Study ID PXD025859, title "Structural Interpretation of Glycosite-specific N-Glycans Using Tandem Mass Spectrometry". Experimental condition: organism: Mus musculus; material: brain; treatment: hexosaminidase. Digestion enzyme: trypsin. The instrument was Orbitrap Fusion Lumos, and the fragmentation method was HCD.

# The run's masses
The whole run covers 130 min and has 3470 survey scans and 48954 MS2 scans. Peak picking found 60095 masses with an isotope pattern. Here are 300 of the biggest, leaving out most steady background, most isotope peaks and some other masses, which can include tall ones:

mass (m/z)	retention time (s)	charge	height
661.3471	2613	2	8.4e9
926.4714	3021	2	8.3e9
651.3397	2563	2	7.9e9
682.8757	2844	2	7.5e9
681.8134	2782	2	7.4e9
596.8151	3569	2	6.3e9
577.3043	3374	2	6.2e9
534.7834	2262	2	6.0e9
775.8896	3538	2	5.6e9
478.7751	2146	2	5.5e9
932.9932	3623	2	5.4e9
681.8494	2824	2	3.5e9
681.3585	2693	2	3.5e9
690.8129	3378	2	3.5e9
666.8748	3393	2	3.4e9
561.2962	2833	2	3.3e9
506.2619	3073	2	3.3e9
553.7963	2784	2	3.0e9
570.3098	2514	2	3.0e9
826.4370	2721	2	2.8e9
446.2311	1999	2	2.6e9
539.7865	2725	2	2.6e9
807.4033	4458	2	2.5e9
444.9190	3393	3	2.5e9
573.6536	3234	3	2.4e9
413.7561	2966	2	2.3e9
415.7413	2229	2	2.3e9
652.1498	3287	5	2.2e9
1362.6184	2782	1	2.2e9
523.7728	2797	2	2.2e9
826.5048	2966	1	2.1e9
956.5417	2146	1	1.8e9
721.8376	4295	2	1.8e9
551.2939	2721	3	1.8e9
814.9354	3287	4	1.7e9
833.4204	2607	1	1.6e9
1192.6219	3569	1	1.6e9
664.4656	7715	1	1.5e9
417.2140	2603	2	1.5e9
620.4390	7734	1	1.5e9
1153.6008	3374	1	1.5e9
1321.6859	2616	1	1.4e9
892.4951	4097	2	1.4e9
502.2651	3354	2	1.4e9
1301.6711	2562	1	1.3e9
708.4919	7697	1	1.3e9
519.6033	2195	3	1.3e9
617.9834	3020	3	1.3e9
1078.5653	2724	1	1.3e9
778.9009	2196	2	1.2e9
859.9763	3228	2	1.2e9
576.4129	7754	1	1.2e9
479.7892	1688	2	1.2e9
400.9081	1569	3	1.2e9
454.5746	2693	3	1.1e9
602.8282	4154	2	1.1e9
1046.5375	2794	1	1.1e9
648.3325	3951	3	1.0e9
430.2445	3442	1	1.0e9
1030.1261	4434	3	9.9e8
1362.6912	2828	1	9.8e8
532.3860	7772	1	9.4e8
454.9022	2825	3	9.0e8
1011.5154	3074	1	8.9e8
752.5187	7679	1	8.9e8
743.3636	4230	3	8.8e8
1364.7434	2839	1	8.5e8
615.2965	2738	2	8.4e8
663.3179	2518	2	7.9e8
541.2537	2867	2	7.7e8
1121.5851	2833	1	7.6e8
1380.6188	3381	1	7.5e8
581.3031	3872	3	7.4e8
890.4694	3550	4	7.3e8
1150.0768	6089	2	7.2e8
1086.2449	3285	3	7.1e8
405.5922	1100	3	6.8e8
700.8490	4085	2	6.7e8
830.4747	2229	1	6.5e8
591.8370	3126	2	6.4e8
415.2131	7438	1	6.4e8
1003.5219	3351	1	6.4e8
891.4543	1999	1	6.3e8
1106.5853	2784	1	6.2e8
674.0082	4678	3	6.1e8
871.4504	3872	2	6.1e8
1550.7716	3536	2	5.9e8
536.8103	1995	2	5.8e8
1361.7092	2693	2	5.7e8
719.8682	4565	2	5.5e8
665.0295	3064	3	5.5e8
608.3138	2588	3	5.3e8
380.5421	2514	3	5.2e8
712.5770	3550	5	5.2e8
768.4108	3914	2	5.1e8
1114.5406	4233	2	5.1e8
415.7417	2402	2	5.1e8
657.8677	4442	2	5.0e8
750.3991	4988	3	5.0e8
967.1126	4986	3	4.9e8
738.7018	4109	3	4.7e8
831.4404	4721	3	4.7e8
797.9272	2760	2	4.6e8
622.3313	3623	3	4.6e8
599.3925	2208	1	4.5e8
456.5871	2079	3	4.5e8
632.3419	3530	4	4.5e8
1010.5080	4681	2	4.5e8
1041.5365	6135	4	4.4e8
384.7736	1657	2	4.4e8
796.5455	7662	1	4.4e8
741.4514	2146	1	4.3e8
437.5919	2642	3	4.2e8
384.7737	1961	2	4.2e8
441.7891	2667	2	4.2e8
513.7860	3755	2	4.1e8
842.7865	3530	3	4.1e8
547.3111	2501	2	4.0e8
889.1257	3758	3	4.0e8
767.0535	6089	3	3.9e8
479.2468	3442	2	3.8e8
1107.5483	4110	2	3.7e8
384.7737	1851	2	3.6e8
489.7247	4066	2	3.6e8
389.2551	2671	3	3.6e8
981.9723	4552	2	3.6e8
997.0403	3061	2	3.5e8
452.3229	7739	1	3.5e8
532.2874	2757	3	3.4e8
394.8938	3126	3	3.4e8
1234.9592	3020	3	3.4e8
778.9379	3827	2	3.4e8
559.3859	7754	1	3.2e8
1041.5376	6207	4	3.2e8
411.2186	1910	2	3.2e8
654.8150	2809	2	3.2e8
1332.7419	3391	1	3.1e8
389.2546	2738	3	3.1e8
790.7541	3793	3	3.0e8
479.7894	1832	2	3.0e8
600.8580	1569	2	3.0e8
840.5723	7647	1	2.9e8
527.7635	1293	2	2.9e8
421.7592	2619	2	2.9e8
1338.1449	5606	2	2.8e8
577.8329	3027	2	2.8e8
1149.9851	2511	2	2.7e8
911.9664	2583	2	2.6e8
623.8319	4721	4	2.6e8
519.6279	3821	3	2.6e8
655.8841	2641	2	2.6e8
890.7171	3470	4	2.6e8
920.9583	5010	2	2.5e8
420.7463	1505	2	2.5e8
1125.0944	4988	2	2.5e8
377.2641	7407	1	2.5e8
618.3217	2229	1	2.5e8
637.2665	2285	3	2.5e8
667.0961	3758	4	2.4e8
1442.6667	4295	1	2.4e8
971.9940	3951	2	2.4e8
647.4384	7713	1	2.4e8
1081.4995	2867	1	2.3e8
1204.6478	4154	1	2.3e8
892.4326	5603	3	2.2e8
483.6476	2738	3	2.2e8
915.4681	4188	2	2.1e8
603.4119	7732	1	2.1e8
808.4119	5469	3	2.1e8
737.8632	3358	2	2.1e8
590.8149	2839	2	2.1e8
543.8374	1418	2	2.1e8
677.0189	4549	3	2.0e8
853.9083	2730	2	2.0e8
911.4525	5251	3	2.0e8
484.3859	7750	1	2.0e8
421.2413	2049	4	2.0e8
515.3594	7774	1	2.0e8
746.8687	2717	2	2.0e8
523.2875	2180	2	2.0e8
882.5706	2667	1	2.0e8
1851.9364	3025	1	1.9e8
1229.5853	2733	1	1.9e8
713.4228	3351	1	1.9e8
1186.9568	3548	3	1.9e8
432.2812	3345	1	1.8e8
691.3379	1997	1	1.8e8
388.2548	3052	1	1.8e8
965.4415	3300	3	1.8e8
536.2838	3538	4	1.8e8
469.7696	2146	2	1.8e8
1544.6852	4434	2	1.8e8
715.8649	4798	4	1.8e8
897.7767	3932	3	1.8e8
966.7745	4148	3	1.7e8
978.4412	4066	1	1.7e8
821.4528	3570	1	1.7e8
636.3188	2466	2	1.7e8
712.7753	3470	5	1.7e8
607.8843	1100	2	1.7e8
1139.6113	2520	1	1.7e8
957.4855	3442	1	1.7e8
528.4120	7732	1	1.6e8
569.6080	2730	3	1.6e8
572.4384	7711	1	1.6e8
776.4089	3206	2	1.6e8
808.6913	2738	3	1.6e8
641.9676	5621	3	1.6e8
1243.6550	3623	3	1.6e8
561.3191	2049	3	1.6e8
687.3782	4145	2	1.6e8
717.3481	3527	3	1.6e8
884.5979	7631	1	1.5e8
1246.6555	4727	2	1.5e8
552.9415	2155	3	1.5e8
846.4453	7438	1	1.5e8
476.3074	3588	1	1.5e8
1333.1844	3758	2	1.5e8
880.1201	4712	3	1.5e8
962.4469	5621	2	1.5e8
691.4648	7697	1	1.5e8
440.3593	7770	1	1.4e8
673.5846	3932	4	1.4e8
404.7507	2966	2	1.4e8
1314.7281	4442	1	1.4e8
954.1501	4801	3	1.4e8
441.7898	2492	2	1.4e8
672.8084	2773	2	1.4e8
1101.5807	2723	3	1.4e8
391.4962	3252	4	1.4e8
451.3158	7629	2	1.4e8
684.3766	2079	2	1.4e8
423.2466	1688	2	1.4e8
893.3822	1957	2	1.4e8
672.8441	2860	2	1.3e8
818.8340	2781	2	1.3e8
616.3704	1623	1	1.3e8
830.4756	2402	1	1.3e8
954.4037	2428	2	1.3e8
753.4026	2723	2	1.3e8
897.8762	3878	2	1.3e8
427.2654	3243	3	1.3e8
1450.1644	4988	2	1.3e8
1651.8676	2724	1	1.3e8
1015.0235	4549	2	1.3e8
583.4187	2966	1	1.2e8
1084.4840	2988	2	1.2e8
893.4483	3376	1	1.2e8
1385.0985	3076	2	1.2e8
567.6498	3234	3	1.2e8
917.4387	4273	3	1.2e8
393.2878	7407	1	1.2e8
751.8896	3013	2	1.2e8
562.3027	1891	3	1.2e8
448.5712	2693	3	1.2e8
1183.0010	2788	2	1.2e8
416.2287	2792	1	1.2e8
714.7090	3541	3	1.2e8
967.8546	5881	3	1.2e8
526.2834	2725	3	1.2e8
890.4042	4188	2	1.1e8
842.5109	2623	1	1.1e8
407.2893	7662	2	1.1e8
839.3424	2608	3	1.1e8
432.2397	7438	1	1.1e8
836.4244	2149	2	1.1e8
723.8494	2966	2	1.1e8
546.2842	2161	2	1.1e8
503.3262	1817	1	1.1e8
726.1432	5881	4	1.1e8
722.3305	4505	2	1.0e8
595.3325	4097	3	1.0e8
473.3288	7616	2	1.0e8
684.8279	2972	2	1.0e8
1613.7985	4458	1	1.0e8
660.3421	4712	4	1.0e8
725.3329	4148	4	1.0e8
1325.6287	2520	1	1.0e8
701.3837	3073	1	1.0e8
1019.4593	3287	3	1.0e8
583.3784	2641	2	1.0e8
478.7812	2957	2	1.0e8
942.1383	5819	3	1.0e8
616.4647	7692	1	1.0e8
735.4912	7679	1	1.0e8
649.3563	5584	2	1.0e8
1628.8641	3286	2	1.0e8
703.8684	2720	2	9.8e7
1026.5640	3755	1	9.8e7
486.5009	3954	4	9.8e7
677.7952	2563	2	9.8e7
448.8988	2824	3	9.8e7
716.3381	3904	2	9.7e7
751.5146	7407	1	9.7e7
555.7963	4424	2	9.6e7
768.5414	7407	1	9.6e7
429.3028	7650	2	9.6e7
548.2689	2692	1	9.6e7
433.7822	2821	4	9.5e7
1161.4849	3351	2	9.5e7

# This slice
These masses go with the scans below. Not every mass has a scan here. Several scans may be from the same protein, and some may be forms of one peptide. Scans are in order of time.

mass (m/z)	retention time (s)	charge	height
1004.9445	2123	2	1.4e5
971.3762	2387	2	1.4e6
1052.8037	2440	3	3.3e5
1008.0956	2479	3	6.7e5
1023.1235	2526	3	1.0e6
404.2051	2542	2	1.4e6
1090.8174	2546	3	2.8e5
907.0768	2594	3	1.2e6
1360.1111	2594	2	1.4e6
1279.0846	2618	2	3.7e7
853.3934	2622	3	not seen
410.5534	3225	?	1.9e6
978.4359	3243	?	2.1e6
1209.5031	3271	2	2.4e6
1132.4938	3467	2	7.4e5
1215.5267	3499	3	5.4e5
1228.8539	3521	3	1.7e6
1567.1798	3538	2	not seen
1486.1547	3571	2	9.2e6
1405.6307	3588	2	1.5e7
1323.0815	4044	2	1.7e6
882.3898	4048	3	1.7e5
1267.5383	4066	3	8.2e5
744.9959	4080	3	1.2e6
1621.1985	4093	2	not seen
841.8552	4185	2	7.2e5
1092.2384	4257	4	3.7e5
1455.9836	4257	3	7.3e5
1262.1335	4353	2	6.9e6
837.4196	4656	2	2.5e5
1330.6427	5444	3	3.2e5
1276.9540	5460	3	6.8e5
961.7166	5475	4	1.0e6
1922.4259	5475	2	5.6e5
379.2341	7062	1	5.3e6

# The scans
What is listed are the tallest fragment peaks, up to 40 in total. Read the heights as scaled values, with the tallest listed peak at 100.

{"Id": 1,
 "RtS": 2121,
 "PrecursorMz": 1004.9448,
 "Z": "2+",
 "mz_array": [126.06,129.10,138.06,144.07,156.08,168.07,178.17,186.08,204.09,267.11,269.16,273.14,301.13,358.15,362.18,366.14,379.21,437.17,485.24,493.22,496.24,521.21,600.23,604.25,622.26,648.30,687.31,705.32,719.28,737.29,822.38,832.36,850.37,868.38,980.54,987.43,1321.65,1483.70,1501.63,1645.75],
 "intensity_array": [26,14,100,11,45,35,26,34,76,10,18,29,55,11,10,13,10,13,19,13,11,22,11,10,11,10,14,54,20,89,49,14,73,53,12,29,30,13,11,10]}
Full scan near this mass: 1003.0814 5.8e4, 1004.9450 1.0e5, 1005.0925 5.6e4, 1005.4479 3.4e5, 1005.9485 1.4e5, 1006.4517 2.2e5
Proposed sequence: QIHEADTTEDQSGTSFDK (confidence 60%)
Annotated peaks: 129.10: y1-H2O+, 362.18: b3-NH3+, 379.21: b3+, 496.24: y4+, 1501.63: y14+

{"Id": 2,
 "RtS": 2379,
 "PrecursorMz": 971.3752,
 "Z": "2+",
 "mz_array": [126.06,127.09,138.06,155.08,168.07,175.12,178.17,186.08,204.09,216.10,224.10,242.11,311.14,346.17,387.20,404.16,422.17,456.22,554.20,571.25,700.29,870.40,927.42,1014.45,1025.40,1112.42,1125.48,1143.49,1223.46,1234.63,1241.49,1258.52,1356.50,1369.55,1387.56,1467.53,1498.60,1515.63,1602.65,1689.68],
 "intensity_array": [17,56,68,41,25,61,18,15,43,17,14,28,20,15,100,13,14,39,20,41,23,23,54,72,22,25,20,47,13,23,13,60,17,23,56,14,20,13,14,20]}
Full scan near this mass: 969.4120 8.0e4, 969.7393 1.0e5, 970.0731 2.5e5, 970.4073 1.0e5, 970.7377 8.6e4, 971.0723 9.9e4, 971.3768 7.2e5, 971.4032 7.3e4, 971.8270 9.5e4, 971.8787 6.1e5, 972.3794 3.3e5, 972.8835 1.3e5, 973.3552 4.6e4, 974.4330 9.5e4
Proposed sequence: GPSSQEDESGGLEDS[Phospho]PDR (confidence 99%)
Annotated peaks: 127.09: a2+, 155.08: b2+, 175.12: y1+, 216.10: int. SQ, 224.10: b3-H2O+, 242.11: b3+, 311.14: b4-H2O+, 387.20: y3+, 456.22: y4-H3PO4+, 554.20: y4+, 571.25: y5-H3PO4+, 700.29: y6-H3PO4+, 870.40: y8-H3PO4+, 927.42: y9-H3PO4+, 1014.45: y10-H3PO4+, 1025.40: y9+, 1112.42: y10+, 1143.49: y11-H3PO4+, 1223.46: y11-H2O+, 1258.52: y12-H3PO4+, 1356.50: y12+, 1387.56: y13-H3PO4+, 1467.53: y13-H2O+, 1515.63: y14-H3PO4+, 1602.65: y15-H3PO4+, 1689.68: y16-H3PO4+

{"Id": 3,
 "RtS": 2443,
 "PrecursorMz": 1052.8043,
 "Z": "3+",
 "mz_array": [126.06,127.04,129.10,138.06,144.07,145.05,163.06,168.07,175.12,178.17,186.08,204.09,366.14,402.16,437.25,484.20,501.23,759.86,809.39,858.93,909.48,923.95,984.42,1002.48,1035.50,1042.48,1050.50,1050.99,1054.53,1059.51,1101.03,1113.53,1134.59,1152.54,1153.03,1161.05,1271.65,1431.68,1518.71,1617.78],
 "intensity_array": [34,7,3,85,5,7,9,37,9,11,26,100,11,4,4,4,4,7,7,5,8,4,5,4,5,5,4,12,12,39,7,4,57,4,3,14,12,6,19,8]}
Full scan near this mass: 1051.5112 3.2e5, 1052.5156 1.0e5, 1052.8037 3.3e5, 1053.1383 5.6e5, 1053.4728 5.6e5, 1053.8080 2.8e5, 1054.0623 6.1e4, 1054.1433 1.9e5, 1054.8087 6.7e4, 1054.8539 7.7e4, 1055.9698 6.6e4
Proposed sequence: NGTEVVSC[Carbamidomethyl]HPQGSTAGVVYR carrying about 1038 Da of N-glycan of unsettled composition (confidence 90%)
Annotated peaks: 138.06: HexNAc fragment, 144.07: HexNAc fragment, 168.07: HexNAc-2H2O, 175.12: y1+, 186.08: HexNAc-H2O, 204.09: HexNAc, 366.14: HexHexNAc, 402.16: b4+, 437.25: y3+, 484.20: b5-NH3+, 501.23: b5+, 759.86: y14++, 809.39: y15++, 858.93: y16++, 909.48: y9+, 984.42: b9+, 1002.48: y19++, 1059.51: Y0++, 1134.59: y11+, 1161.05: Y1++, 1271.65: y12+, 1431.68: y13+, 1518.71: y14+, 1617.78: y15+

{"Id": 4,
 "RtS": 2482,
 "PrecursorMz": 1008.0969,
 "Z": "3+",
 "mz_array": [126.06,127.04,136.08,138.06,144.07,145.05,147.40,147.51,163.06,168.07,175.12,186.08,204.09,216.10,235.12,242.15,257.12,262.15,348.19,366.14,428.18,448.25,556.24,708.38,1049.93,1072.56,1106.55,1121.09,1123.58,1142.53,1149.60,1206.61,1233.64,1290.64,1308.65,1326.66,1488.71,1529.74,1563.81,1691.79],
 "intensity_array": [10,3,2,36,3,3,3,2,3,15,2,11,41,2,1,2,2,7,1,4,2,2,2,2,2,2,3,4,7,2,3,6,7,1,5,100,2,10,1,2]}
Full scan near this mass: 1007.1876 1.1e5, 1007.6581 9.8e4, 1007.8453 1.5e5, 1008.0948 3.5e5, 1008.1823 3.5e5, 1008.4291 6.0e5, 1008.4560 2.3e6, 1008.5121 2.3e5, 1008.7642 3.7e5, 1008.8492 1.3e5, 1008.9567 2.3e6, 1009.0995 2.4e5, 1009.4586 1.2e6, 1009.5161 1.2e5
Proposed sequence: LAYATINDSR with an N-glycan of about 1899 Da, composition not settled (confidence 90%)
Annotated peaks: 136.08: imm. Y, 138.06: HexNAc fragment, 144.07: HexNAc fragment, 168.07: HexNAc-2H2O, 175.12: y1+, 186.08: HexNAc-H2O, 204.09: HexNAc, 262.15: y2+, 348.19: b3+, 366.14: HexHexNAc, 1123.58: Y0+, 1326.66: Y1+, 1529.74: Y2+, 1691.79: Y3+

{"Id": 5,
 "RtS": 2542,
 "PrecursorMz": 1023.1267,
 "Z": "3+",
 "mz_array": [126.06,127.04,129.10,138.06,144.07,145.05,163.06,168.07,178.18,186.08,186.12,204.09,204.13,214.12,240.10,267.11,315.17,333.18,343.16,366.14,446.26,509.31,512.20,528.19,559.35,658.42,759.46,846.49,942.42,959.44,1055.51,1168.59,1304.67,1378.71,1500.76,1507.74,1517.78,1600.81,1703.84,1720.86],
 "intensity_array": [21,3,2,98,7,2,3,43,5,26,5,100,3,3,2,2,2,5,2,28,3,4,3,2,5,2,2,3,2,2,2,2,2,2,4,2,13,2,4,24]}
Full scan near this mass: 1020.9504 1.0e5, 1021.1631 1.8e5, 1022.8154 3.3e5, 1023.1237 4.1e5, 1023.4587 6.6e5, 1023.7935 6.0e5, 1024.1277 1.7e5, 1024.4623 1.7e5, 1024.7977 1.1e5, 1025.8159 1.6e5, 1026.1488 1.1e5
Proposed sequence: NVETNNSTVLIEGK, glycosylated (about 1550 Da of glycan, composition uncertain) (confidence 90%)
Annotated peaks: 129.10: y1-H2O+, 138.06: HexNAc fragment, 144.07: HexNAc fragment, 168.07: HexNAc-2H2O, 186.08: HexNAc-H2O, 186.12: a2+, 204.09: HexNAc, 204.13: y2+, 214.12: b2+, 315.17: a3+, 333.18: y3+, 343.16: b3+, 366.14: HexHexNAc, 446.26: y4+, 512.20: HexHexNAcFuc, 528.19: Hex2HexNAc, 559.35: y5+, 658.42: y6+, 759.46: y7+, 846.49: y8+, 942.42: b9-NH3+, 959.44: b9+, 1055.51: b10-NH3+, 1168.59: b11-NH3+, 1304.67: y12+, 1517.78: Y0+, 1720.86: Y1+

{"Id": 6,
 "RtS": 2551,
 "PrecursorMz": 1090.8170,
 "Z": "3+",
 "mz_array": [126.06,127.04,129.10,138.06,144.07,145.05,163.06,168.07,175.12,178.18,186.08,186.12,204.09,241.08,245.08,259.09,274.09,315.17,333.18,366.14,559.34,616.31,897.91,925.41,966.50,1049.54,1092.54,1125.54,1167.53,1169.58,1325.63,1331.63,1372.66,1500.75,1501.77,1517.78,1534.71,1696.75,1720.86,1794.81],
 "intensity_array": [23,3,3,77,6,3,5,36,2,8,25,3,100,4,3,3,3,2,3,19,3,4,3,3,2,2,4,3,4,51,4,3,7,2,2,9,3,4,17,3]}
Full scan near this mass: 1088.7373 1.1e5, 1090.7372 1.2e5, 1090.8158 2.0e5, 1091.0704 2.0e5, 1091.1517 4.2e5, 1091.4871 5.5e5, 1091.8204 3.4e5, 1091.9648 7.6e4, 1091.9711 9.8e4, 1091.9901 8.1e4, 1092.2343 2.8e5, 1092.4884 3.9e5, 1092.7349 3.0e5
Proposed sequence: no peptide assigned

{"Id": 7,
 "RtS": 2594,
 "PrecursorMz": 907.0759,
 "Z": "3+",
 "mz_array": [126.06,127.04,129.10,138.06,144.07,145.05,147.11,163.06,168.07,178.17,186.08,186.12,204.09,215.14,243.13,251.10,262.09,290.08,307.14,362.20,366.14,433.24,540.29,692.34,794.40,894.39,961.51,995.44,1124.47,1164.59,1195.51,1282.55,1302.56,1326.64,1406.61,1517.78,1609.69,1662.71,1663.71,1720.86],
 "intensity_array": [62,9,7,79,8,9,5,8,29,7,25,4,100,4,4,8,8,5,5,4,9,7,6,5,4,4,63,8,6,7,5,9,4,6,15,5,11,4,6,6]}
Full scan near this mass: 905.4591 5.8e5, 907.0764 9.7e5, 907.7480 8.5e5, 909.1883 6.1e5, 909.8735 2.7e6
Proposed sequence: none found

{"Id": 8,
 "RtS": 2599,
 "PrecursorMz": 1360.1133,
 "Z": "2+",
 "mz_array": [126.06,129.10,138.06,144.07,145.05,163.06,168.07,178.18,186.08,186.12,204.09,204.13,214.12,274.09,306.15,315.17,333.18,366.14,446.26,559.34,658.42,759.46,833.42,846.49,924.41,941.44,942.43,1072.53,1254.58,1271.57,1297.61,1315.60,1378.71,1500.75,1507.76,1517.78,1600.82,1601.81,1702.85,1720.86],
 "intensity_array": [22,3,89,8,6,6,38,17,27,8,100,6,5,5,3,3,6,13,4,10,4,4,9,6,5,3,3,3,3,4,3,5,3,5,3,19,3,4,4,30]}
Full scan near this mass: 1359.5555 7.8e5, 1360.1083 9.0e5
Proposed sequence: NVETNNSTVLIEGK carrying about 1200 Da of N-glycan of unsettled composition, taking the precursor as the M+1 isotope peak (confidence 90%)
Annotated peaks: 129.10: y1-H2O+, 138.06: HexNAc fragment, 144.07: HexNAc fragment, 168.07: HexNAc-2H2O, 186.08: HexNAc-H2O, 186.12: a2+, 204.09: HexNAc, 204.13: y2+, 214.12: b2+, 315.17: a3+, 333.18: y3+, 366.14: HexHexNAc, 446.26: y4+, 559.34: y5+, 658.42: y6+, 759.46: y7+, 846.49: y8+, 941.44: b9-H2O+, 942.43: b9-NH3+, 1072.53: b10+, 1517.78: Y0+, 1720.86: Y1+

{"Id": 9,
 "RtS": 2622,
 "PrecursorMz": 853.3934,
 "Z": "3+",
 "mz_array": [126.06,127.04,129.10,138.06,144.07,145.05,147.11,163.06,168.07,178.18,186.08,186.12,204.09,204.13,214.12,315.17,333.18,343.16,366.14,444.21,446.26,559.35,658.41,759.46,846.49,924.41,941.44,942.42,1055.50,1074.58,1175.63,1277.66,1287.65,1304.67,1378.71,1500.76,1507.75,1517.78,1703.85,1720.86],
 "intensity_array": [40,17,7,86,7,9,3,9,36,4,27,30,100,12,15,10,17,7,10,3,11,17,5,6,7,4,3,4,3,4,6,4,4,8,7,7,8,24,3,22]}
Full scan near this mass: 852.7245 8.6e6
Proposed sequence: NVETNNSTVLIEGK, glycosylated (about 1038 Da of glycan, composition uncertain), taking the precursor as the M+2 isotope peak (confidence 90%)
Annotated peaks: 129.10: y1-H2O+, 138.06: HexNAc fragment, 144.07: HexNAc fragment, 147.11: y1+, 168.07: HexNAc-2H2O, 186.08: HexNAc-H2O, 186.12: a2+, 204.09: HexNAc, 204.13: y2+, 214.12: b2+, 315.17: a3+, 333.18: y3+, 343.16: b3+, 366.14: HexHexNAc, 444.21: b4+, 446.26: y4+, 559.35: y5+, 658.41: y6+, 759.46: y7+, 846.49: y8+, 941.44: b9-H2O+, 942.42: b9-NH3+, 1055.50: b10-NH3+, 1074.58: y10+, 1175.63: y11+, 1287.65: y12-NH3+, 1304.67: y12+, 1517.78: Y0+, 1720.86: Y1+

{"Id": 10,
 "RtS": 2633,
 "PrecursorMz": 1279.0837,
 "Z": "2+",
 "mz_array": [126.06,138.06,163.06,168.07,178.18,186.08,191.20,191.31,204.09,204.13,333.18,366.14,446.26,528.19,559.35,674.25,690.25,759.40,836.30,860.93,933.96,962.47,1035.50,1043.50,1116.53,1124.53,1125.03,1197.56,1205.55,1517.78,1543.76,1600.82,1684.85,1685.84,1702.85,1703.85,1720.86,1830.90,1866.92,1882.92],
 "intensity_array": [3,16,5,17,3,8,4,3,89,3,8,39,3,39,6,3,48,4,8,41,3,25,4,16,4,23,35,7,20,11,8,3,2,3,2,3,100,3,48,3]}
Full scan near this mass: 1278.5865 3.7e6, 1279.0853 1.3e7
Proposed sequence: none found

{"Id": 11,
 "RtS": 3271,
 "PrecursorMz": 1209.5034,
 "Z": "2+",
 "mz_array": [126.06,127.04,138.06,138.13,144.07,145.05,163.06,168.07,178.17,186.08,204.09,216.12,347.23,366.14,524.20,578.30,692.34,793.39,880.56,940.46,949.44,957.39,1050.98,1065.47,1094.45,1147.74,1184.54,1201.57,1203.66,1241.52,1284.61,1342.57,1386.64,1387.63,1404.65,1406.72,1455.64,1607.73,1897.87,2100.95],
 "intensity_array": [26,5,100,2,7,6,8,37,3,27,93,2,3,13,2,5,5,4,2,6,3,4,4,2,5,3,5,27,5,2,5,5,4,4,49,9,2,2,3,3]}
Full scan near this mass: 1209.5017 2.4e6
Proposed sequence: FN[Glycan:HexNAc2Hex5]FTNC[Carbamidomethyl]ASLK (confidence 90%)
Annotated peaks: 138.06: HexNAc fragment, 144.07: HexNAc fragment, 168.07: HexNAc-2H2O, 186.08: HexNAc-H2O, 204.09: HexNAc, 347.23: y3+, 366.14: HexHexNAc, 578.30: y5+, 692.34: y6+, 793.39: y7+, 940.46: y8+, 1201.57: Y0+, 1404.65: Y1+, 1607.73: Y2+

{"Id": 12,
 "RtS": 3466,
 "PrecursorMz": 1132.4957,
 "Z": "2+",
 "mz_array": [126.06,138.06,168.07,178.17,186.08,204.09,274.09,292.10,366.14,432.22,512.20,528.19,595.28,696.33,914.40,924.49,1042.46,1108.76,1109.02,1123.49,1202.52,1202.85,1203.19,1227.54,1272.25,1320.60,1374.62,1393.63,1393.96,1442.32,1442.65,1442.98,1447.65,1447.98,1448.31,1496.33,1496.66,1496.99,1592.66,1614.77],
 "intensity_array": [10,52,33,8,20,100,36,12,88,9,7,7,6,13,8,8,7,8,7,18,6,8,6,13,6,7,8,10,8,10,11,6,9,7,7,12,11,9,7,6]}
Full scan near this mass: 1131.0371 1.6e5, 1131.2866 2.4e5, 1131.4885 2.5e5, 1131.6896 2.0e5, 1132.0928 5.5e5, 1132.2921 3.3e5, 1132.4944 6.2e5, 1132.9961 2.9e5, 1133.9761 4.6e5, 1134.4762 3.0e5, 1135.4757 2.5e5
Proposed sequence: TVNDLEDSYGQQW[Dioxidation]TYEQR (confidence 40%)
Annotated peaks: 432.22: y3+, 595.28: y4+, 696.33: y5+, 914.40: y6+, 1042.46: y7+, 1123.49: precursor-H2O++, 1227.54: y9+, 1592.66: y12+

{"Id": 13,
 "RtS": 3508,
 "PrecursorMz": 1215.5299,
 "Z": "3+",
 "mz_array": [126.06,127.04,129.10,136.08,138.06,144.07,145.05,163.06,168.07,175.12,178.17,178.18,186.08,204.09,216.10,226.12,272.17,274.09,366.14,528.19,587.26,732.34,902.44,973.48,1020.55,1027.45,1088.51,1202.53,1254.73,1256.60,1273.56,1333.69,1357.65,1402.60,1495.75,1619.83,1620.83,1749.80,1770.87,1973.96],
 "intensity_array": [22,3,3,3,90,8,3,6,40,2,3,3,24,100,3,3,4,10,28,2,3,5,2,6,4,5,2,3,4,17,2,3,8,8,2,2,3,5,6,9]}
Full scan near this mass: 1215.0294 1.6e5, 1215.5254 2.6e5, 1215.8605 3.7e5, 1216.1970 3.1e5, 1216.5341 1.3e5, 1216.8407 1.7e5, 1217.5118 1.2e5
Proposed sequence: ISNVTPADAGIYYC[Carbamidomethyl]VK plus an N-glycan near 1874 Da; its composition is open (confidence 90%)
Annotated peaks: 129.10: y1-H2O+, 136.08: imm. Y, 138.06: HexNAc fragment, 144.07: HexNAc fragment, 168.07: HexNAc-2H2O, 186.08: HexNAc-H2O, 204.09: HexNAc, 366.14: HexHexNAc, 528.19: Hex2HexNAc, 732.34: y5+, 902.44: y7+, 973.48: y8+, 1088.51: y9+, 1256.60: y11+, 1357.65: y12+, 1770.87: Y0+, 1973.96: Y1+

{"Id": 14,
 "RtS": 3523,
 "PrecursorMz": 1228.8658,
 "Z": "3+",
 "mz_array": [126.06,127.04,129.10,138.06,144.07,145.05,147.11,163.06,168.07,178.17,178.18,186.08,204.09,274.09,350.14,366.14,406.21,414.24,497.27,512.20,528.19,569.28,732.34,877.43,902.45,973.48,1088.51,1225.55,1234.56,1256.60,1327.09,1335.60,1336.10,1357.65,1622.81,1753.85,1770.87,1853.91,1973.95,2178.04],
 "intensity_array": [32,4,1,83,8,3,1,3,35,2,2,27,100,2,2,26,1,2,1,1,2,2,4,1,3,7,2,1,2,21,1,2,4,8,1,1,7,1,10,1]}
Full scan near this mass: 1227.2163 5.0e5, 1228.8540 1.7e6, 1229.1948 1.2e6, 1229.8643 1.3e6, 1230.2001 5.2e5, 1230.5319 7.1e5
Proposed sequence: ISNVTPADAGIYYC[Carbamidomethyl]VK plus an N-glycan near 1914 Da; its composition is open (confidence 90%)
Annotated peaks: 129.10: y1-H2O+, 138.06: HexNAc fragment, 144.07: HexNAc fragment, 147.11: y1+, 168.07: HexNAc-2H2O, 186.08: HexNAc-H2O, 204.09: HexNAc, 274.09: NeuAc-H2O, 366.14: HexHexNAc, 406.21: y3+, 414.24: b4+, 497.27: b5-H2O+, 528.19: Hex2HexNAc, 569.28: y4+, 732.34: y5+, 902.45: y7+, 973.48: y8+, 1088.51: y9+, 1256.60: y11+, 1357.65: y12+, 1770.87: Y0+, 1973.95: Y1+

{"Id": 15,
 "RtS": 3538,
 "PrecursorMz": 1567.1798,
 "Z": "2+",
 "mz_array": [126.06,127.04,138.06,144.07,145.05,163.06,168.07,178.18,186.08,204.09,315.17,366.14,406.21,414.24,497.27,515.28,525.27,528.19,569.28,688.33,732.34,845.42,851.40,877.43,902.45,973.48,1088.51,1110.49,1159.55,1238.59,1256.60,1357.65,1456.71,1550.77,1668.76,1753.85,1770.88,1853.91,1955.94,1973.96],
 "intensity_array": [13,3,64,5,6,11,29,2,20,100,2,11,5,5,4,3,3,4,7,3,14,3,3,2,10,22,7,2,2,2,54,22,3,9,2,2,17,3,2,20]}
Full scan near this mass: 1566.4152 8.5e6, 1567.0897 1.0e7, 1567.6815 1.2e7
Proposed sequence: ISNVTPADAGIYYC[Carbamidomethyl]VK, glycosylated (about 1362 Da of glycan, composition uncertain) (confidence 90%)
Annotated peaks: 138.06: HexNAc fragment, 144.07: HexNAc fragment, 168.07: HexNAc-2H2O, 186.08: HexNAc-H2O, 204.09: HexNAc, 315.17: b3+, 366.14: HexHexNAc, 406.21: y3+, 414.24: b4+, 497.27: b5-H2O+, 515.28: b5+, 525.27: int. PADAGI, 528.19: Hex2HexNAc, 569.28: y4+, 732.34: y5+, 845.42: y6+, 902.45: y7+, 973.48: y8+, 1088.51: y9+, 1159.55: y10+, 1238.59: y11-H2O+, 1256.60: y11+, 1357.65: y12+, 1456.71: y13+, 1770.88: Y0+, 1973.96: Y1+

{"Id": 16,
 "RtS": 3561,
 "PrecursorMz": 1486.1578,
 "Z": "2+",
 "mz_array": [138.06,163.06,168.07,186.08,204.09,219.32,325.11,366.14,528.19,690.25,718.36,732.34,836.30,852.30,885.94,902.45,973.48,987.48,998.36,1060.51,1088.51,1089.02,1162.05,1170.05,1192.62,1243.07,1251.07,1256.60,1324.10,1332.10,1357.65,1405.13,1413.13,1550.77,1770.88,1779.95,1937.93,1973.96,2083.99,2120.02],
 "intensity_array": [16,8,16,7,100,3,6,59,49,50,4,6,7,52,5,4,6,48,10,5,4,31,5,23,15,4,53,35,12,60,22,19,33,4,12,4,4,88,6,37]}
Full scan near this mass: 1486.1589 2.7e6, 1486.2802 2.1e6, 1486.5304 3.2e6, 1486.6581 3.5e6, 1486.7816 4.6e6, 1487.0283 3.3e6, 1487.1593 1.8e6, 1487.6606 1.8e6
Proposed sequence: ISN[Glycan:HexNAc2Hex4Fuc1]VTPADAGIYYC[Carbamidomethyl]VK (confidence 90%)
Annotated peaks: 138.06: HexNAc fragment, 168.07: HexNAc-2H2O, 186.08: HexNAc-H2O, 204.09: HexNAc, 366.14: HexHexNAc, 528.19: Hex2HexNAc, 732.34: y5+, 885.94: Y0++, 902.45: y7+, 973.48: y8+, 987.48: Y1++, 1060.51: Y1+Fuc++, 1088.51: y9+, 1089.02: Y2++, 1162.05: Y2+Fuc++, 1170.05: Y3++, 1251.07: Y4++, 1256.60: y11+, 1332.10: Y5++, 1357.65: y12+, 1770.88: Y0+, 1973.96: Y1+, 2120.02: Y1+Fuc+

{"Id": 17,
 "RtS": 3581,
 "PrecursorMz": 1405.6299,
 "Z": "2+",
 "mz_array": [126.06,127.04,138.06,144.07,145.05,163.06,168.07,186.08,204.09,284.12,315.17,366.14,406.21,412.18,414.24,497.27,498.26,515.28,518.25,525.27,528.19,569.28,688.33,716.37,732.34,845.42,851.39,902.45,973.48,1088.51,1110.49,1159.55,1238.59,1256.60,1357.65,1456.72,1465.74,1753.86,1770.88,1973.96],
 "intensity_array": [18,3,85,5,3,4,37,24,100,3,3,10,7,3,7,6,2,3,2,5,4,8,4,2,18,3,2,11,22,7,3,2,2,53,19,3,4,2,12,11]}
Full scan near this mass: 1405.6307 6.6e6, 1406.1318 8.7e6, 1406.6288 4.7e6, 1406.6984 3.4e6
Proposed sequence: ISNVTPADAGIYYC[Carbamidomethyl]VK carrying about 1038 Da of N-glycan of unsettled composition, taking the precursor as the M+1 isotope peak (confidence 90%)
Annotated peaks: 138.06: HexNAc fragment, 144.07: HexNAc fragment, 168.07: HexNAc-2H2O, 186.08: HexNAc-H2O, 204.09: HexNAc, 284.12: int. PAD, 315.17: b3+, 366.14: HexHexNAc, 406.21: y3+, 412.18: int. PADAG, 414.24: b4+, 497.27: b5-H2O+, 498.26: b5-NH3+, 515.28: b5+, 525.27: int. PADAGI, 528.19: Hex2HexNAc, 569.28: y4+, 732.34: y5+, 845.42: y6+, 902.45: y7+, 973.48: y8+, 1088.51: y9+, 1159.55: y10+, 1238.59: y11-H2O+, 1256.60: y11+, 1357.65: y12+, 1456.72: y13+, 1770.88: Y0+, 1973.96: Y1+

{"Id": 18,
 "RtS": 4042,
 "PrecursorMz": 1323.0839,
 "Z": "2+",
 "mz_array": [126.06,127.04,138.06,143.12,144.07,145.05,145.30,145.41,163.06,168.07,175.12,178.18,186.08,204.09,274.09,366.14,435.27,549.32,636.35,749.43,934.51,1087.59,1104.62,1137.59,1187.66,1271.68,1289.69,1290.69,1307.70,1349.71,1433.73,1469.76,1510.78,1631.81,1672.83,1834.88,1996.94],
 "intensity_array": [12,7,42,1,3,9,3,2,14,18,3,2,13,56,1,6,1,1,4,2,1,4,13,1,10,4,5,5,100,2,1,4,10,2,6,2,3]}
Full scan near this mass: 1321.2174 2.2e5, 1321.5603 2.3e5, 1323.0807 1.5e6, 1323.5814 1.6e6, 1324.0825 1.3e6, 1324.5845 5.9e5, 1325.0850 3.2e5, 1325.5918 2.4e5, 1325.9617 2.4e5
Proposed sequence: GIAN[Glycan:HexNAc2Hex7]LSNFIR (confidence 90%)
Annotated peaks: 138.06: HexNAc fragment, 143.12: a2+, 144.07: HexNAc fragment, 168.07: HexNAc-2H2O, 175.12: y1+, 186.08: HexNAc-H2O, 204.09: HexNAc, 366.14: HexHexNAc, 435.27: y3+, 549.32: y4+, 636.35: y5+, 749.43: y6+, 934.51: y8+, 1104.62: Y0+, 1307.70: Y1+, 1510.78: Y2+, 1672.83: Y3+, 1834.88: Y4+, 1996.94: Y5+

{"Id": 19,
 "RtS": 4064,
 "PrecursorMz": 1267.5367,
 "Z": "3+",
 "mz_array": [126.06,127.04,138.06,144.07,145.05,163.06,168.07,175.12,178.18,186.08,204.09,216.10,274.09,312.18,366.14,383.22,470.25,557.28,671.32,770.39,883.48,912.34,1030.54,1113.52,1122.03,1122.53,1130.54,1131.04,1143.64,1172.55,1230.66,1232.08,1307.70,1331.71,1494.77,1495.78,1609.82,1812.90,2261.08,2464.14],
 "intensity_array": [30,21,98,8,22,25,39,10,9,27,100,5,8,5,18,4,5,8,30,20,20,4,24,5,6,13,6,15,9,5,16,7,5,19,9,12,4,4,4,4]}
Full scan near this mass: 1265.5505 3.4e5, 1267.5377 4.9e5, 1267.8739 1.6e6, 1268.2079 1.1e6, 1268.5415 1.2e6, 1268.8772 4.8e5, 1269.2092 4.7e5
Proposed sequence: NTDGTYNYTSLFLVNSSAHR with an N-glycan of composition HexNAc2Hex7 (+1540.529 Da) (unlocalised) (confidence 90%)
Annotated peaks: 138.06: HexNAc fragment, 144.07: HexNAc fragment, 168.07: HexNAc-2H2O, 175.12: y1+, 186.08: HexNAc-H2O, 204.09: HexNAc, 216.10: b2+, 312.18: y2+, 366.14: HexHexNAc, 383.22: y3+, 470.25: y4+, 557.28: y5+, 671.32: y6+, 770.39: y7+, 883.48: y8+, 912.34: b8-NH3+, 1030.54: y9+, 1130.54: Y0++, 1131.04: Y0++ isotope, 1143.64: y10+, 1230.66: y11+, 1232.08: Y1++, 1331.71: y12+, 1494.77: y13+, 1495.78: y13+ isotope

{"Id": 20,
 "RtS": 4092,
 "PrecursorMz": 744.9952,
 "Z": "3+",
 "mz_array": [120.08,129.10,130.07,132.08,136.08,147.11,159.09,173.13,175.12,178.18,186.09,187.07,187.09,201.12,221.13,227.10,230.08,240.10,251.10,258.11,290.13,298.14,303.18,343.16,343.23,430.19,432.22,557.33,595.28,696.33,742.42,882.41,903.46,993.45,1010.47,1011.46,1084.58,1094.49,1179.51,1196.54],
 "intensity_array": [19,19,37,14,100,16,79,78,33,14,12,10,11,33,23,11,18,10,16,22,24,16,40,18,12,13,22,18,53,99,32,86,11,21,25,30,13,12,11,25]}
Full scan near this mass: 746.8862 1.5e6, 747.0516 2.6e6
Proposed sequence: TVNDLEDSYGQ[Deamidated]QWTYEQR (confidence 75%); alternatively TVNDLEDSYGQQ[Deamidated]WTYEQR (confidence 20%)
The peaks do not settle the modification site.
Annotated peaks under the best match: 136.08: imm. Y, 159.09: imm. W, 173.13: a2+, 175.12: y1+, 187.07: int. GQ[Deamidated], 201.12: b2+, 230.08: int. ND, 251.10: int. SY, 258.11: int. Q[Deamidated]Q, 303.18: y2+, 343.16: int. NDL, 430.19: b4+, 432.22: y3+, 595.28: y4+, 696.33: y5+, 882.41: y6+, 993.45: y7-NH3+, 1010.47: y7+, 1179.51: y9-NH3+, 1196.54: y9+

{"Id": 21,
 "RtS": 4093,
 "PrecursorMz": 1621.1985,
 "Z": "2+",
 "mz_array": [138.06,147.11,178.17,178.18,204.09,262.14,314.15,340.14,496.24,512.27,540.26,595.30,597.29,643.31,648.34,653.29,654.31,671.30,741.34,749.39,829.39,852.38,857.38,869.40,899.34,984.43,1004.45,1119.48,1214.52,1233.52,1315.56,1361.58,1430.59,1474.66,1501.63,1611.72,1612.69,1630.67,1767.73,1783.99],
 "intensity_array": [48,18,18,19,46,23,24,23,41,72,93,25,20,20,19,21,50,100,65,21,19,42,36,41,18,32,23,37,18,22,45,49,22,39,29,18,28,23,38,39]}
Proposed sequence: MTVAHMWFDNQIHEADTTEDQSGTSFDK (confidence 99%)
Annotated peaks: 147.11: y1+, 262.14: y2+, 314.15: b3-H2O+, 340.14: int. AHM, 496.24: y4+, 512.27: a5+, 540.26: b5+, 597.29: y5+, 643.31: a6+, 653.29: b6-H2O+, 654.31: y6+, 671.30: b6+, 741.34: y7+, 829.39: a7+, 852.38: y8-NH3+, 857.38: b7+, 869.40: y8+, 984.43: y9+, 1004.45: b8+, 1119.48: b9+, 1214.52: y11+, 1233.52: b10+, 1315.56: y12+, 1361.58: b11+, 1430.59: y13+, 1474.66: b12+, 1501.63: y14+, 1611.72: b13+, 1612.69: precursor-NH3++, 1630.67: y15+, 1767.73: y16+

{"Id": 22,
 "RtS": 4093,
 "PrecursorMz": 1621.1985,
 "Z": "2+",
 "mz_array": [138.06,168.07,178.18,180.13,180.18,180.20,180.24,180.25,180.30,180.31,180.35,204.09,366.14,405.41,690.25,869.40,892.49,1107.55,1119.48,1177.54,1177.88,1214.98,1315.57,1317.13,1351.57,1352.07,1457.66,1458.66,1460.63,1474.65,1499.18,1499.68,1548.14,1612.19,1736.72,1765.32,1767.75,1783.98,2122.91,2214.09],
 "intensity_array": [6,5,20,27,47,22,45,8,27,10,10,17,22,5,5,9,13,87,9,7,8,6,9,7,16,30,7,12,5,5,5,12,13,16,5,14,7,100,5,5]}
Same precursor as scan 21 and at about the same time. Shared peaks include that scan's b9+, b12+, y8+, y12+ and y16+.
Proposed sequence: MTVAHMWFDNQIHEADTTEDQSGTSFDK (confidence 60%)
Annotated peaks: 869.40: y8+, 1119.48: b9+, 1315.57: y12+, 1351.57: y23++, 1352.07: y23++ isotope, 1474.65: b12+, 1548.14: b27++, 1612.19: precursor-H2O++, 1767.75: y16+, 2122.91: y19+

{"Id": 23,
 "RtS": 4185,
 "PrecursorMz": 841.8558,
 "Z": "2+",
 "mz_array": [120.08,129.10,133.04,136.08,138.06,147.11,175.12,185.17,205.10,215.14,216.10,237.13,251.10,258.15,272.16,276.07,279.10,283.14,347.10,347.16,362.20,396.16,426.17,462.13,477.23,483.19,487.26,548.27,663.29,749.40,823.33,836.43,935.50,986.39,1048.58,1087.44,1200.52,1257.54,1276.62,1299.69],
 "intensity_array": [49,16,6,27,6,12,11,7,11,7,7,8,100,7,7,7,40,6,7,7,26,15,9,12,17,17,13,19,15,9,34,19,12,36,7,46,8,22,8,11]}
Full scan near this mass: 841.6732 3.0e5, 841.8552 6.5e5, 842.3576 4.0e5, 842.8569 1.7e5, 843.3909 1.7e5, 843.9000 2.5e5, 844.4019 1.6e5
Proposed sequence: DYFGLTYC[Carbamidomethyl]DADSQK (confidence 99%)
Annotated peaks: 120.08: imm. F, 129.10: y1-H2O+, 133.04: imm. C(cam), 136.08: imm. Y, 147.11: y1+, 205.10: int. FG, 215.14: int. LT, 216.10: int. SQ, 251.10: a2+, 258.15: y2-NH3+, 272.16: int. GLT, 276.07: int. C[Carbamidomethyl]D, 279.10: b2+, 347.10: int. C[Carbamidomethyl]DA, 362.20: y3+, 426.17: b3+, 462.13: int. C[Carbamidomethyl]DAD, 477.23: y4+, 483.19: b4+, 548.27: y5+, 663.29: y6+, 823.33: y7+, 986.39: y8+, 1087.44: y9+, 1200.52: y10+, 1257.54: y11+

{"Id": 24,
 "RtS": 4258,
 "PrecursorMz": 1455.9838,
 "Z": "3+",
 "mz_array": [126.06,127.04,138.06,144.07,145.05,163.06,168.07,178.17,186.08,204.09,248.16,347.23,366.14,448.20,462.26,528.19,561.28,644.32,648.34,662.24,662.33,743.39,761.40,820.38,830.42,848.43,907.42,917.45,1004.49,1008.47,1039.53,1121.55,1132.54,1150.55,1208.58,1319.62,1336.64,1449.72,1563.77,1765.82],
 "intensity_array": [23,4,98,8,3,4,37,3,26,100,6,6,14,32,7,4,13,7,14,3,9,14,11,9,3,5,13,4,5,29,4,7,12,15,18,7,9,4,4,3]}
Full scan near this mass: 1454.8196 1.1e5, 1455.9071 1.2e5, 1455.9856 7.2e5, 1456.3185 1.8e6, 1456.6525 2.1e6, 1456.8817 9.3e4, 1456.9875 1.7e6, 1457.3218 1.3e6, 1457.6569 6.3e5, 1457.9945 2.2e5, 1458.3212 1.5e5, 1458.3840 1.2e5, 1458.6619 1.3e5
Proposed sequence: none found

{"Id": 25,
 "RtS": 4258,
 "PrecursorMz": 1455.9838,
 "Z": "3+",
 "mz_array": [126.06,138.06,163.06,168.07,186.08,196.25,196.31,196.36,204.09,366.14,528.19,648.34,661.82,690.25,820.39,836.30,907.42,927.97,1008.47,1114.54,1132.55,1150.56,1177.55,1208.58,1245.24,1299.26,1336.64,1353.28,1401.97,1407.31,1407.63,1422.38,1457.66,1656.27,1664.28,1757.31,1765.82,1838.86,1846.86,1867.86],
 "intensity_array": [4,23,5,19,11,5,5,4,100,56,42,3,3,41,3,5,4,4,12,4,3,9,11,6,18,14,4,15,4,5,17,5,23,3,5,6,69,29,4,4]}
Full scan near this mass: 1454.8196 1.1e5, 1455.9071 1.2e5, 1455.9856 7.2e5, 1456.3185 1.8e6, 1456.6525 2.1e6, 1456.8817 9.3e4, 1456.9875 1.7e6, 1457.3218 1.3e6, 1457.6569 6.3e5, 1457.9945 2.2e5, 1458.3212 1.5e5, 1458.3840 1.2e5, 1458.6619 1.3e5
Proposed sequence: FYHITVSSSQPN[Glycan:HexNAc2Hex3Fuc1]SSNDNIQSITSGDWDVTK (confidence 90%)
Annotated peaks: 138.06: HexNAc fragment, 168.07: HexNAc-2H2O, 186.08: HexNAc-H2O, 204.09: HexNAc, 366.14: HexHexNAc, 528.19: Hex2HexNAc, 648.34: y5+, 820.39: y7+, 907.42: y8+, 1008.47: y9+, 1132.55: b10-H2O+, 1150.56: b10+, 1177.55: Y1+++, 1208.58: y11+, 1245.24: Y2+++, 1299.26: Y3+++, 1336.64: y12+, 1353.28: Y4+++, 1407.31: Y5+++, 1407.63: Y5+++ isotope, 1664.28: Y0++, 1765.82: Y1++, 1838.86: Y1+Fuc++

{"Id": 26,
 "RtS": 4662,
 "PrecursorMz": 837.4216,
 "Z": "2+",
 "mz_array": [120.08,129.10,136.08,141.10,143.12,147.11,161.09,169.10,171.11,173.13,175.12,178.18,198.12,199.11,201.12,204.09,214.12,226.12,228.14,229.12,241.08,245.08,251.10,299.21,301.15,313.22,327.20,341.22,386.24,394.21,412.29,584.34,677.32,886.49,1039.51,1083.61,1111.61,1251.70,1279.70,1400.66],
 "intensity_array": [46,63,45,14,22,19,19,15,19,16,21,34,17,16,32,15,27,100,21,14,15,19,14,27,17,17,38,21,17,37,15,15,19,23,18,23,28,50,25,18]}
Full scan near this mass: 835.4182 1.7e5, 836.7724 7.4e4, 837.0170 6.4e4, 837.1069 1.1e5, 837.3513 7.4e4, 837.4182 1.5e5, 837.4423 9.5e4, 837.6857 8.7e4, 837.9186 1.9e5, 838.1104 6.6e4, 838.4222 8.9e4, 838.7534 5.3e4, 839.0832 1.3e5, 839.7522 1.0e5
Proposed sequence: GVGIISEGNETVEDIAA (confidence 75%)
Annotated peaks: 129.10: a2+, 161.09: y2+, 214.12: b3+, 299.21: a4+, 327.20: b4+, 1039.51: b11-H2O+, 1400.66: b14+

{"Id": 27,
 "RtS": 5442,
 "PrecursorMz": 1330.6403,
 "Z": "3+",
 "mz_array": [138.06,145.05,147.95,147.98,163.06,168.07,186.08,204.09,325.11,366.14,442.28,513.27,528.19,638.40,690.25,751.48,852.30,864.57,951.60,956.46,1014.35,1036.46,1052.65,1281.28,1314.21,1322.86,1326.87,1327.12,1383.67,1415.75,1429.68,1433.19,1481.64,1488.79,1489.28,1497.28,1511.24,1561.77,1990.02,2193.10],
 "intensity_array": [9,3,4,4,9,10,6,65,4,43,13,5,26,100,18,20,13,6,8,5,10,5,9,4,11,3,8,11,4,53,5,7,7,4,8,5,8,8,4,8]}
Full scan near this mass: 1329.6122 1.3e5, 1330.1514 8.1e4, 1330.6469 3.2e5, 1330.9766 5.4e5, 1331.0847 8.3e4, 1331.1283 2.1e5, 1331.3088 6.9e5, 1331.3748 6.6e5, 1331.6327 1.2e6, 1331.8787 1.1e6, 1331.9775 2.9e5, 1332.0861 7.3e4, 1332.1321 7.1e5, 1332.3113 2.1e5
Proposed sequence: SVSVAAGDSTVLN[Glycan:HexNAc2Hex5Fuc1]C[Carbamidomethyl]TLTSLLPVGPIR (confidence 90%)
Annotated peaks: 138.06: HexNAc fragment, 168.07: HexNAc-2H2O, 186.08: HexNAc-H2O, 204.09: HexNAc, 366.14: HexHexNAc, 442.28: y4+, 528.19: Hex2HexNAc, 638.40: y6+, 751.48: y7+, 864.57: y8+, 951.60: y9+, 956.46: b11-H2O+, 1052.65: y10+, 1314.21: Y0++, 1415.75: Y1++, 1488.79: Y1+Fuc++, 1489.28: Y1+Fuc++ isotope, 1990.02: b20+

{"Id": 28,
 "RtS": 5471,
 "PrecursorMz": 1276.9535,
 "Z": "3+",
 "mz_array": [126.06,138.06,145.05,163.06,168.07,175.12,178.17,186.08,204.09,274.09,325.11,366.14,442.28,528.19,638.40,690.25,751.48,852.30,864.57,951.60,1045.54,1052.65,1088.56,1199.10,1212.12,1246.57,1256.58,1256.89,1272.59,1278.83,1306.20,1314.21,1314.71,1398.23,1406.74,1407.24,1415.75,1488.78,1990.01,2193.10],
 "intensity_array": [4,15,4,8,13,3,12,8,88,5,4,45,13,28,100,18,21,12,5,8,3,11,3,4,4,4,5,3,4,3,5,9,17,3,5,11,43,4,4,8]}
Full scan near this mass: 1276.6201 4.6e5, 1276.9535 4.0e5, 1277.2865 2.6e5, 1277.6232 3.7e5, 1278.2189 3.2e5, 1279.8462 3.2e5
Proposed sequence: SVSVAAGDSTVLNC[Carbamidomethyl]TLTSLLPVGPIR carrying about 1200 Da of N-glycan of unsettled composition, taking the precursor as the M+1 isotope peak (confidence 90%)
Annotated peaks: 138.06: HexNAc fragment, 168.07: HexNAc-2H2O, 175.12: y1+, 186.08: HexNAc-H2O, 204.09: HexNAc, 366.14: HexHexNAc, 442.28: y4+, 528.19: Hex2HexNAc, 638.40: y6+, 751.48: y7+, 864.57: y8+, 951.60: y9+, 1052.65: y10+, 1314.21: Y0++, 1314.71: Y0++ isotope, 1415.75: Y1++, 1488.78: Y1+Fuc++, 1990.01: b20+

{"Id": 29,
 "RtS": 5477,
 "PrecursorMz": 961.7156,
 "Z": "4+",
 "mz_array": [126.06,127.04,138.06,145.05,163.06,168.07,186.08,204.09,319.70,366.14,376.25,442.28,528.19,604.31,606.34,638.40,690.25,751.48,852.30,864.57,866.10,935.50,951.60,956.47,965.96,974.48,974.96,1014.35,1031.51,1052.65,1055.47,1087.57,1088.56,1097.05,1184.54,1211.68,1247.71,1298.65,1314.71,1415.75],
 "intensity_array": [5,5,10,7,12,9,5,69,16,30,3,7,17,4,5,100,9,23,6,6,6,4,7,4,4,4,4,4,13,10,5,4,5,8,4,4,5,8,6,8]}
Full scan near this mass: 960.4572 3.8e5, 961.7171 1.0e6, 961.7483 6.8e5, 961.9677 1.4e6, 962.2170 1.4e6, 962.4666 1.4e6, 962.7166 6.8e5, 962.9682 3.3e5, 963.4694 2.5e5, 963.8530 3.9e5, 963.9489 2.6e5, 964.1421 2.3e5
Proposed sequence: no confident match

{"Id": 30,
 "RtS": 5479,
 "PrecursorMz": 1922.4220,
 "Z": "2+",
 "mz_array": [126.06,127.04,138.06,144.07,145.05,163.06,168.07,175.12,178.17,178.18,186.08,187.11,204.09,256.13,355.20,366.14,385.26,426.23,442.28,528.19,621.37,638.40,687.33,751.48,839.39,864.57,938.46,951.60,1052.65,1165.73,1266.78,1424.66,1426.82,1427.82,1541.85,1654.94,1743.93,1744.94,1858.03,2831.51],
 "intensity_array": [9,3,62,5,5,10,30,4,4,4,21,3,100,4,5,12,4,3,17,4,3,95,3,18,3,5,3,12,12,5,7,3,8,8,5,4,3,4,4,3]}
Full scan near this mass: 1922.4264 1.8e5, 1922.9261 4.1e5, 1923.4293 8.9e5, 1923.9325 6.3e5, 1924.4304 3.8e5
Proposed sequence: unknown

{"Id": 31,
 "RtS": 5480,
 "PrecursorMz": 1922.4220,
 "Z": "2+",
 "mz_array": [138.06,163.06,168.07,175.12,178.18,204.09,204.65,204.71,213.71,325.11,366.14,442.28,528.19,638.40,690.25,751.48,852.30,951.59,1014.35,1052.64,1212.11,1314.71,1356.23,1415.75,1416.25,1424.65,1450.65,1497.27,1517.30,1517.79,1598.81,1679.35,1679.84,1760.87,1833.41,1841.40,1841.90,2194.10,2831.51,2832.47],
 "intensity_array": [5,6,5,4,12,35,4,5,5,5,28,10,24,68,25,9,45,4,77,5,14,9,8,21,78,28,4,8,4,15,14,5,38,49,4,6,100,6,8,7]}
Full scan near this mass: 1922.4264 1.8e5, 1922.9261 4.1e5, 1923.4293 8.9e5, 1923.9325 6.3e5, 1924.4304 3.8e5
Proposed sequence: SVSVAAGDSTVLN[Glycan:HexNAc2Hex5]C[Carbamidomethyl]TLTSLLPVGPIR (confidence 90%)
Annotated peaks: 138.06: HexNAc fragment, 168.07: HexNAc-2H2O, 175.12: y1+, 204.09: HexNAc, 366.14: HexHexNAc, 442.28: y4+, 528.19: Hex2HexNAc, 638.40: y6+, 751.48: y7+, 951.59: y9+, 1052.64: y10+, 1415.75: Y1++, 1679.35: Y4++

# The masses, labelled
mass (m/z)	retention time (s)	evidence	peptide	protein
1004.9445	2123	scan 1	QIHEADTTEDQSGTSFDK (uncertain)	Atp1a3, if the peptide is right
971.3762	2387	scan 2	GPSSQEDESGGLEDS[Phospho]PDR	Epb41l1
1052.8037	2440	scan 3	NGTEVVSC[Carbamidomethyl]HPQGSTAGVVYR with an N-glycan of about 1038 Da, composition not settled	Plxnc1
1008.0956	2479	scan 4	LAYATINDSR with an N-glycan of about 1899 Da, composition not settled	Dpp6
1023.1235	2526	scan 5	NVETNNSTVLIEGK plus an N-glycan near 1550 Da; its composition is open	Dpp6
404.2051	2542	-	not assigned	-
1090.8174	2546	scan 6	not assigned	-
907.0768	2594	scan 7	not assigned	-
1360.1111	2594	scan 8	NVETNNSTVLIEGK plus an N-glycan near 1200 Da; its composition is open, taking the precursor as the M+1 isotope peak	Dpp6
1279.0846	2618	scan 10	not assigned	-
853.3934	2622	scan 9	NVETNNSTVLIEGK plus an N-glycan near 1038 Da; its composition is open, taking the precursor as the M+2 isotope peak	Dpp6
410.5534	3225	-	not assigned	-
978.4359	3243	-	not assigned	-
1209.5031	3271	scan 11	FN[Glycan:HexNAc2Hex5]FTNC[Carbamidomethyl]ASLK	Plxnc1
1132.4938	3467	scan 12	TVNDLEDSYGQQW[Dioxidation]TYEQR (only a guess)	Atp1a3, if the peptide is right
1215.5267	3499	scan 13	ISNVTPADAGIYYC[Carbamidomethyl]VK, glycosylated (about 1874 Da of glycan, composition uncertain)	Sirpa
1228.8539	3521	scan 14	ISNVTPADAGIYYC[Carbamidomethyl]VK, glycosylated (about 1914 Da of glycan, composition uncertain)	Sirpa
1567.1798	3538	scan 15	ISNVTPADAGIYYC[Carbamidomethyl]VK with an N-glycan of about 1362 Da, composition not settled	Sirpa
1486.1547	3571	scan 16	ISN[Glycan:HexNAc2Hex4Fuc1]VTPADAGIYYC[Carbamidomethyl]VK	Sirpa
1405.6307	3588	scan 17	ISNVTPADAGIYYC[Carbamidomethyl]VK carrying about 1038 Da of N-glycan of unsettled composition, taking the precursor as the M+1 isotope peak	Sirpa
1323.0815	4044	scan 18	GIAN[Glycan:HexNAc2Hex7]LSNFIR	Sirpa
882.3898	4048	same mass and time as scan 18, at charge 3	GIAN[Glycan:HexNAc2Hex7]LSNFIR	Sirpa
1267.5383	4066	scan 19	NTDGTYNYTSLFLVNSSAHR with an N-glycan of composition HexNAc2Hex7 (+1540.529 Da); the site is not settled	Sirpa
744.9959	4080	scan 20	TVNDLEDSYGQ[Deamidated]QWTYEQR (site uncertain)	Atp1a3
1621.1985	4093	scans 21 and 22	MTVAHMWFDNQIHEADTTEDQSGTSFDK	Atp1a3
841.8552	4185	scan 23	DYFGLTYC[Carbamidomethyl]DADSQK	Epb41l1
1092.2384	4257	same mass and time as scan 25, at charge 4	FYHITVSSSQPN[Glycan:HexNAc2Hex3Fuc1]SSNDNIQSITSGDWDVTK	Dpp6
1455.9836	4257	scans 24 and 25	FYHITVSSSQPN[Glycan:HexNAc2Hex3Fuc1]SSNDNIQSITSGDWDVTK	Dpp6
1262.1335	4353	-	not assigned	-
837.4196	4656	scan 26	GVGIISEGNETVEDIAA (uncertain)	Atp1a3 (or a close relative), if the peptide is right
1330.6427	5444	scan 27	SVSVAAGDSTVLN[Glycan:HexNAc2Hex5Fuc1]C[Carbamidomethyl]TLTSLLPVGPIR	Sirpa
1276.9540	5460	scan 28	SVSVAAGDSTVLNC[Carbamidomethyl]TLTSLLPVGPIR plus an N-glycan near 1200 Da; its composition is open, taking the precursor as the M+1 isotope peak	Sirpa
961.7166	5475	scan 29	not assigned	-
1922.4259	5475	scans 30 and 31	SVSVAAGDSTVLN[Glycan:HexNAc2Hex5]C[Carbamidomethyl]TLTSLLPVGPIR	Sirpa
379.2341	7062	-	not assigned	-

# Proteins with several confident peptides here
- Scans 2 and 23: 2 peptides of Erythrocyte membrane protein band 4.1 like 1 (Epb41l1, E9PV14). These scans cover residues 136-149 and 1340-1357 of its 1556 residues.
- Scans 3 and 11: 2 peptides of Plexin-C1 (Plxnc1, Q9QZC2). These scans cover residues 149-168 and 586-595 of its 1574 residues.
- Scans 4, 5, 8, 9 and 25: 3 peptides of A-type potassium channel modulatory protein DPP6 (Dpp6, Q9Z218). These scans cover residues 108-121, 252-261 and 399-428 of its 804 residues.
- Scans 13, 14, 15, 16, 17, 18, 19, 27, 28 and 31: 4 peptides of Tyrosine-protein phosphatase non-receptor type substrate 1 (Sirpa, P97797). These scans cover residues 42-67, 108-123, 243-252 and 306-325 of its 513 residues.
- Scans 20 and 21: 2 peptides of Sodium/potassium-transporting ATPase subunit alpha-3 (Atp1a3, Q6PIC6). These scans cover residues 376-403 and 884-901 of its 1013 residues. Scans 1, 12, 22 and 26 may belong here too.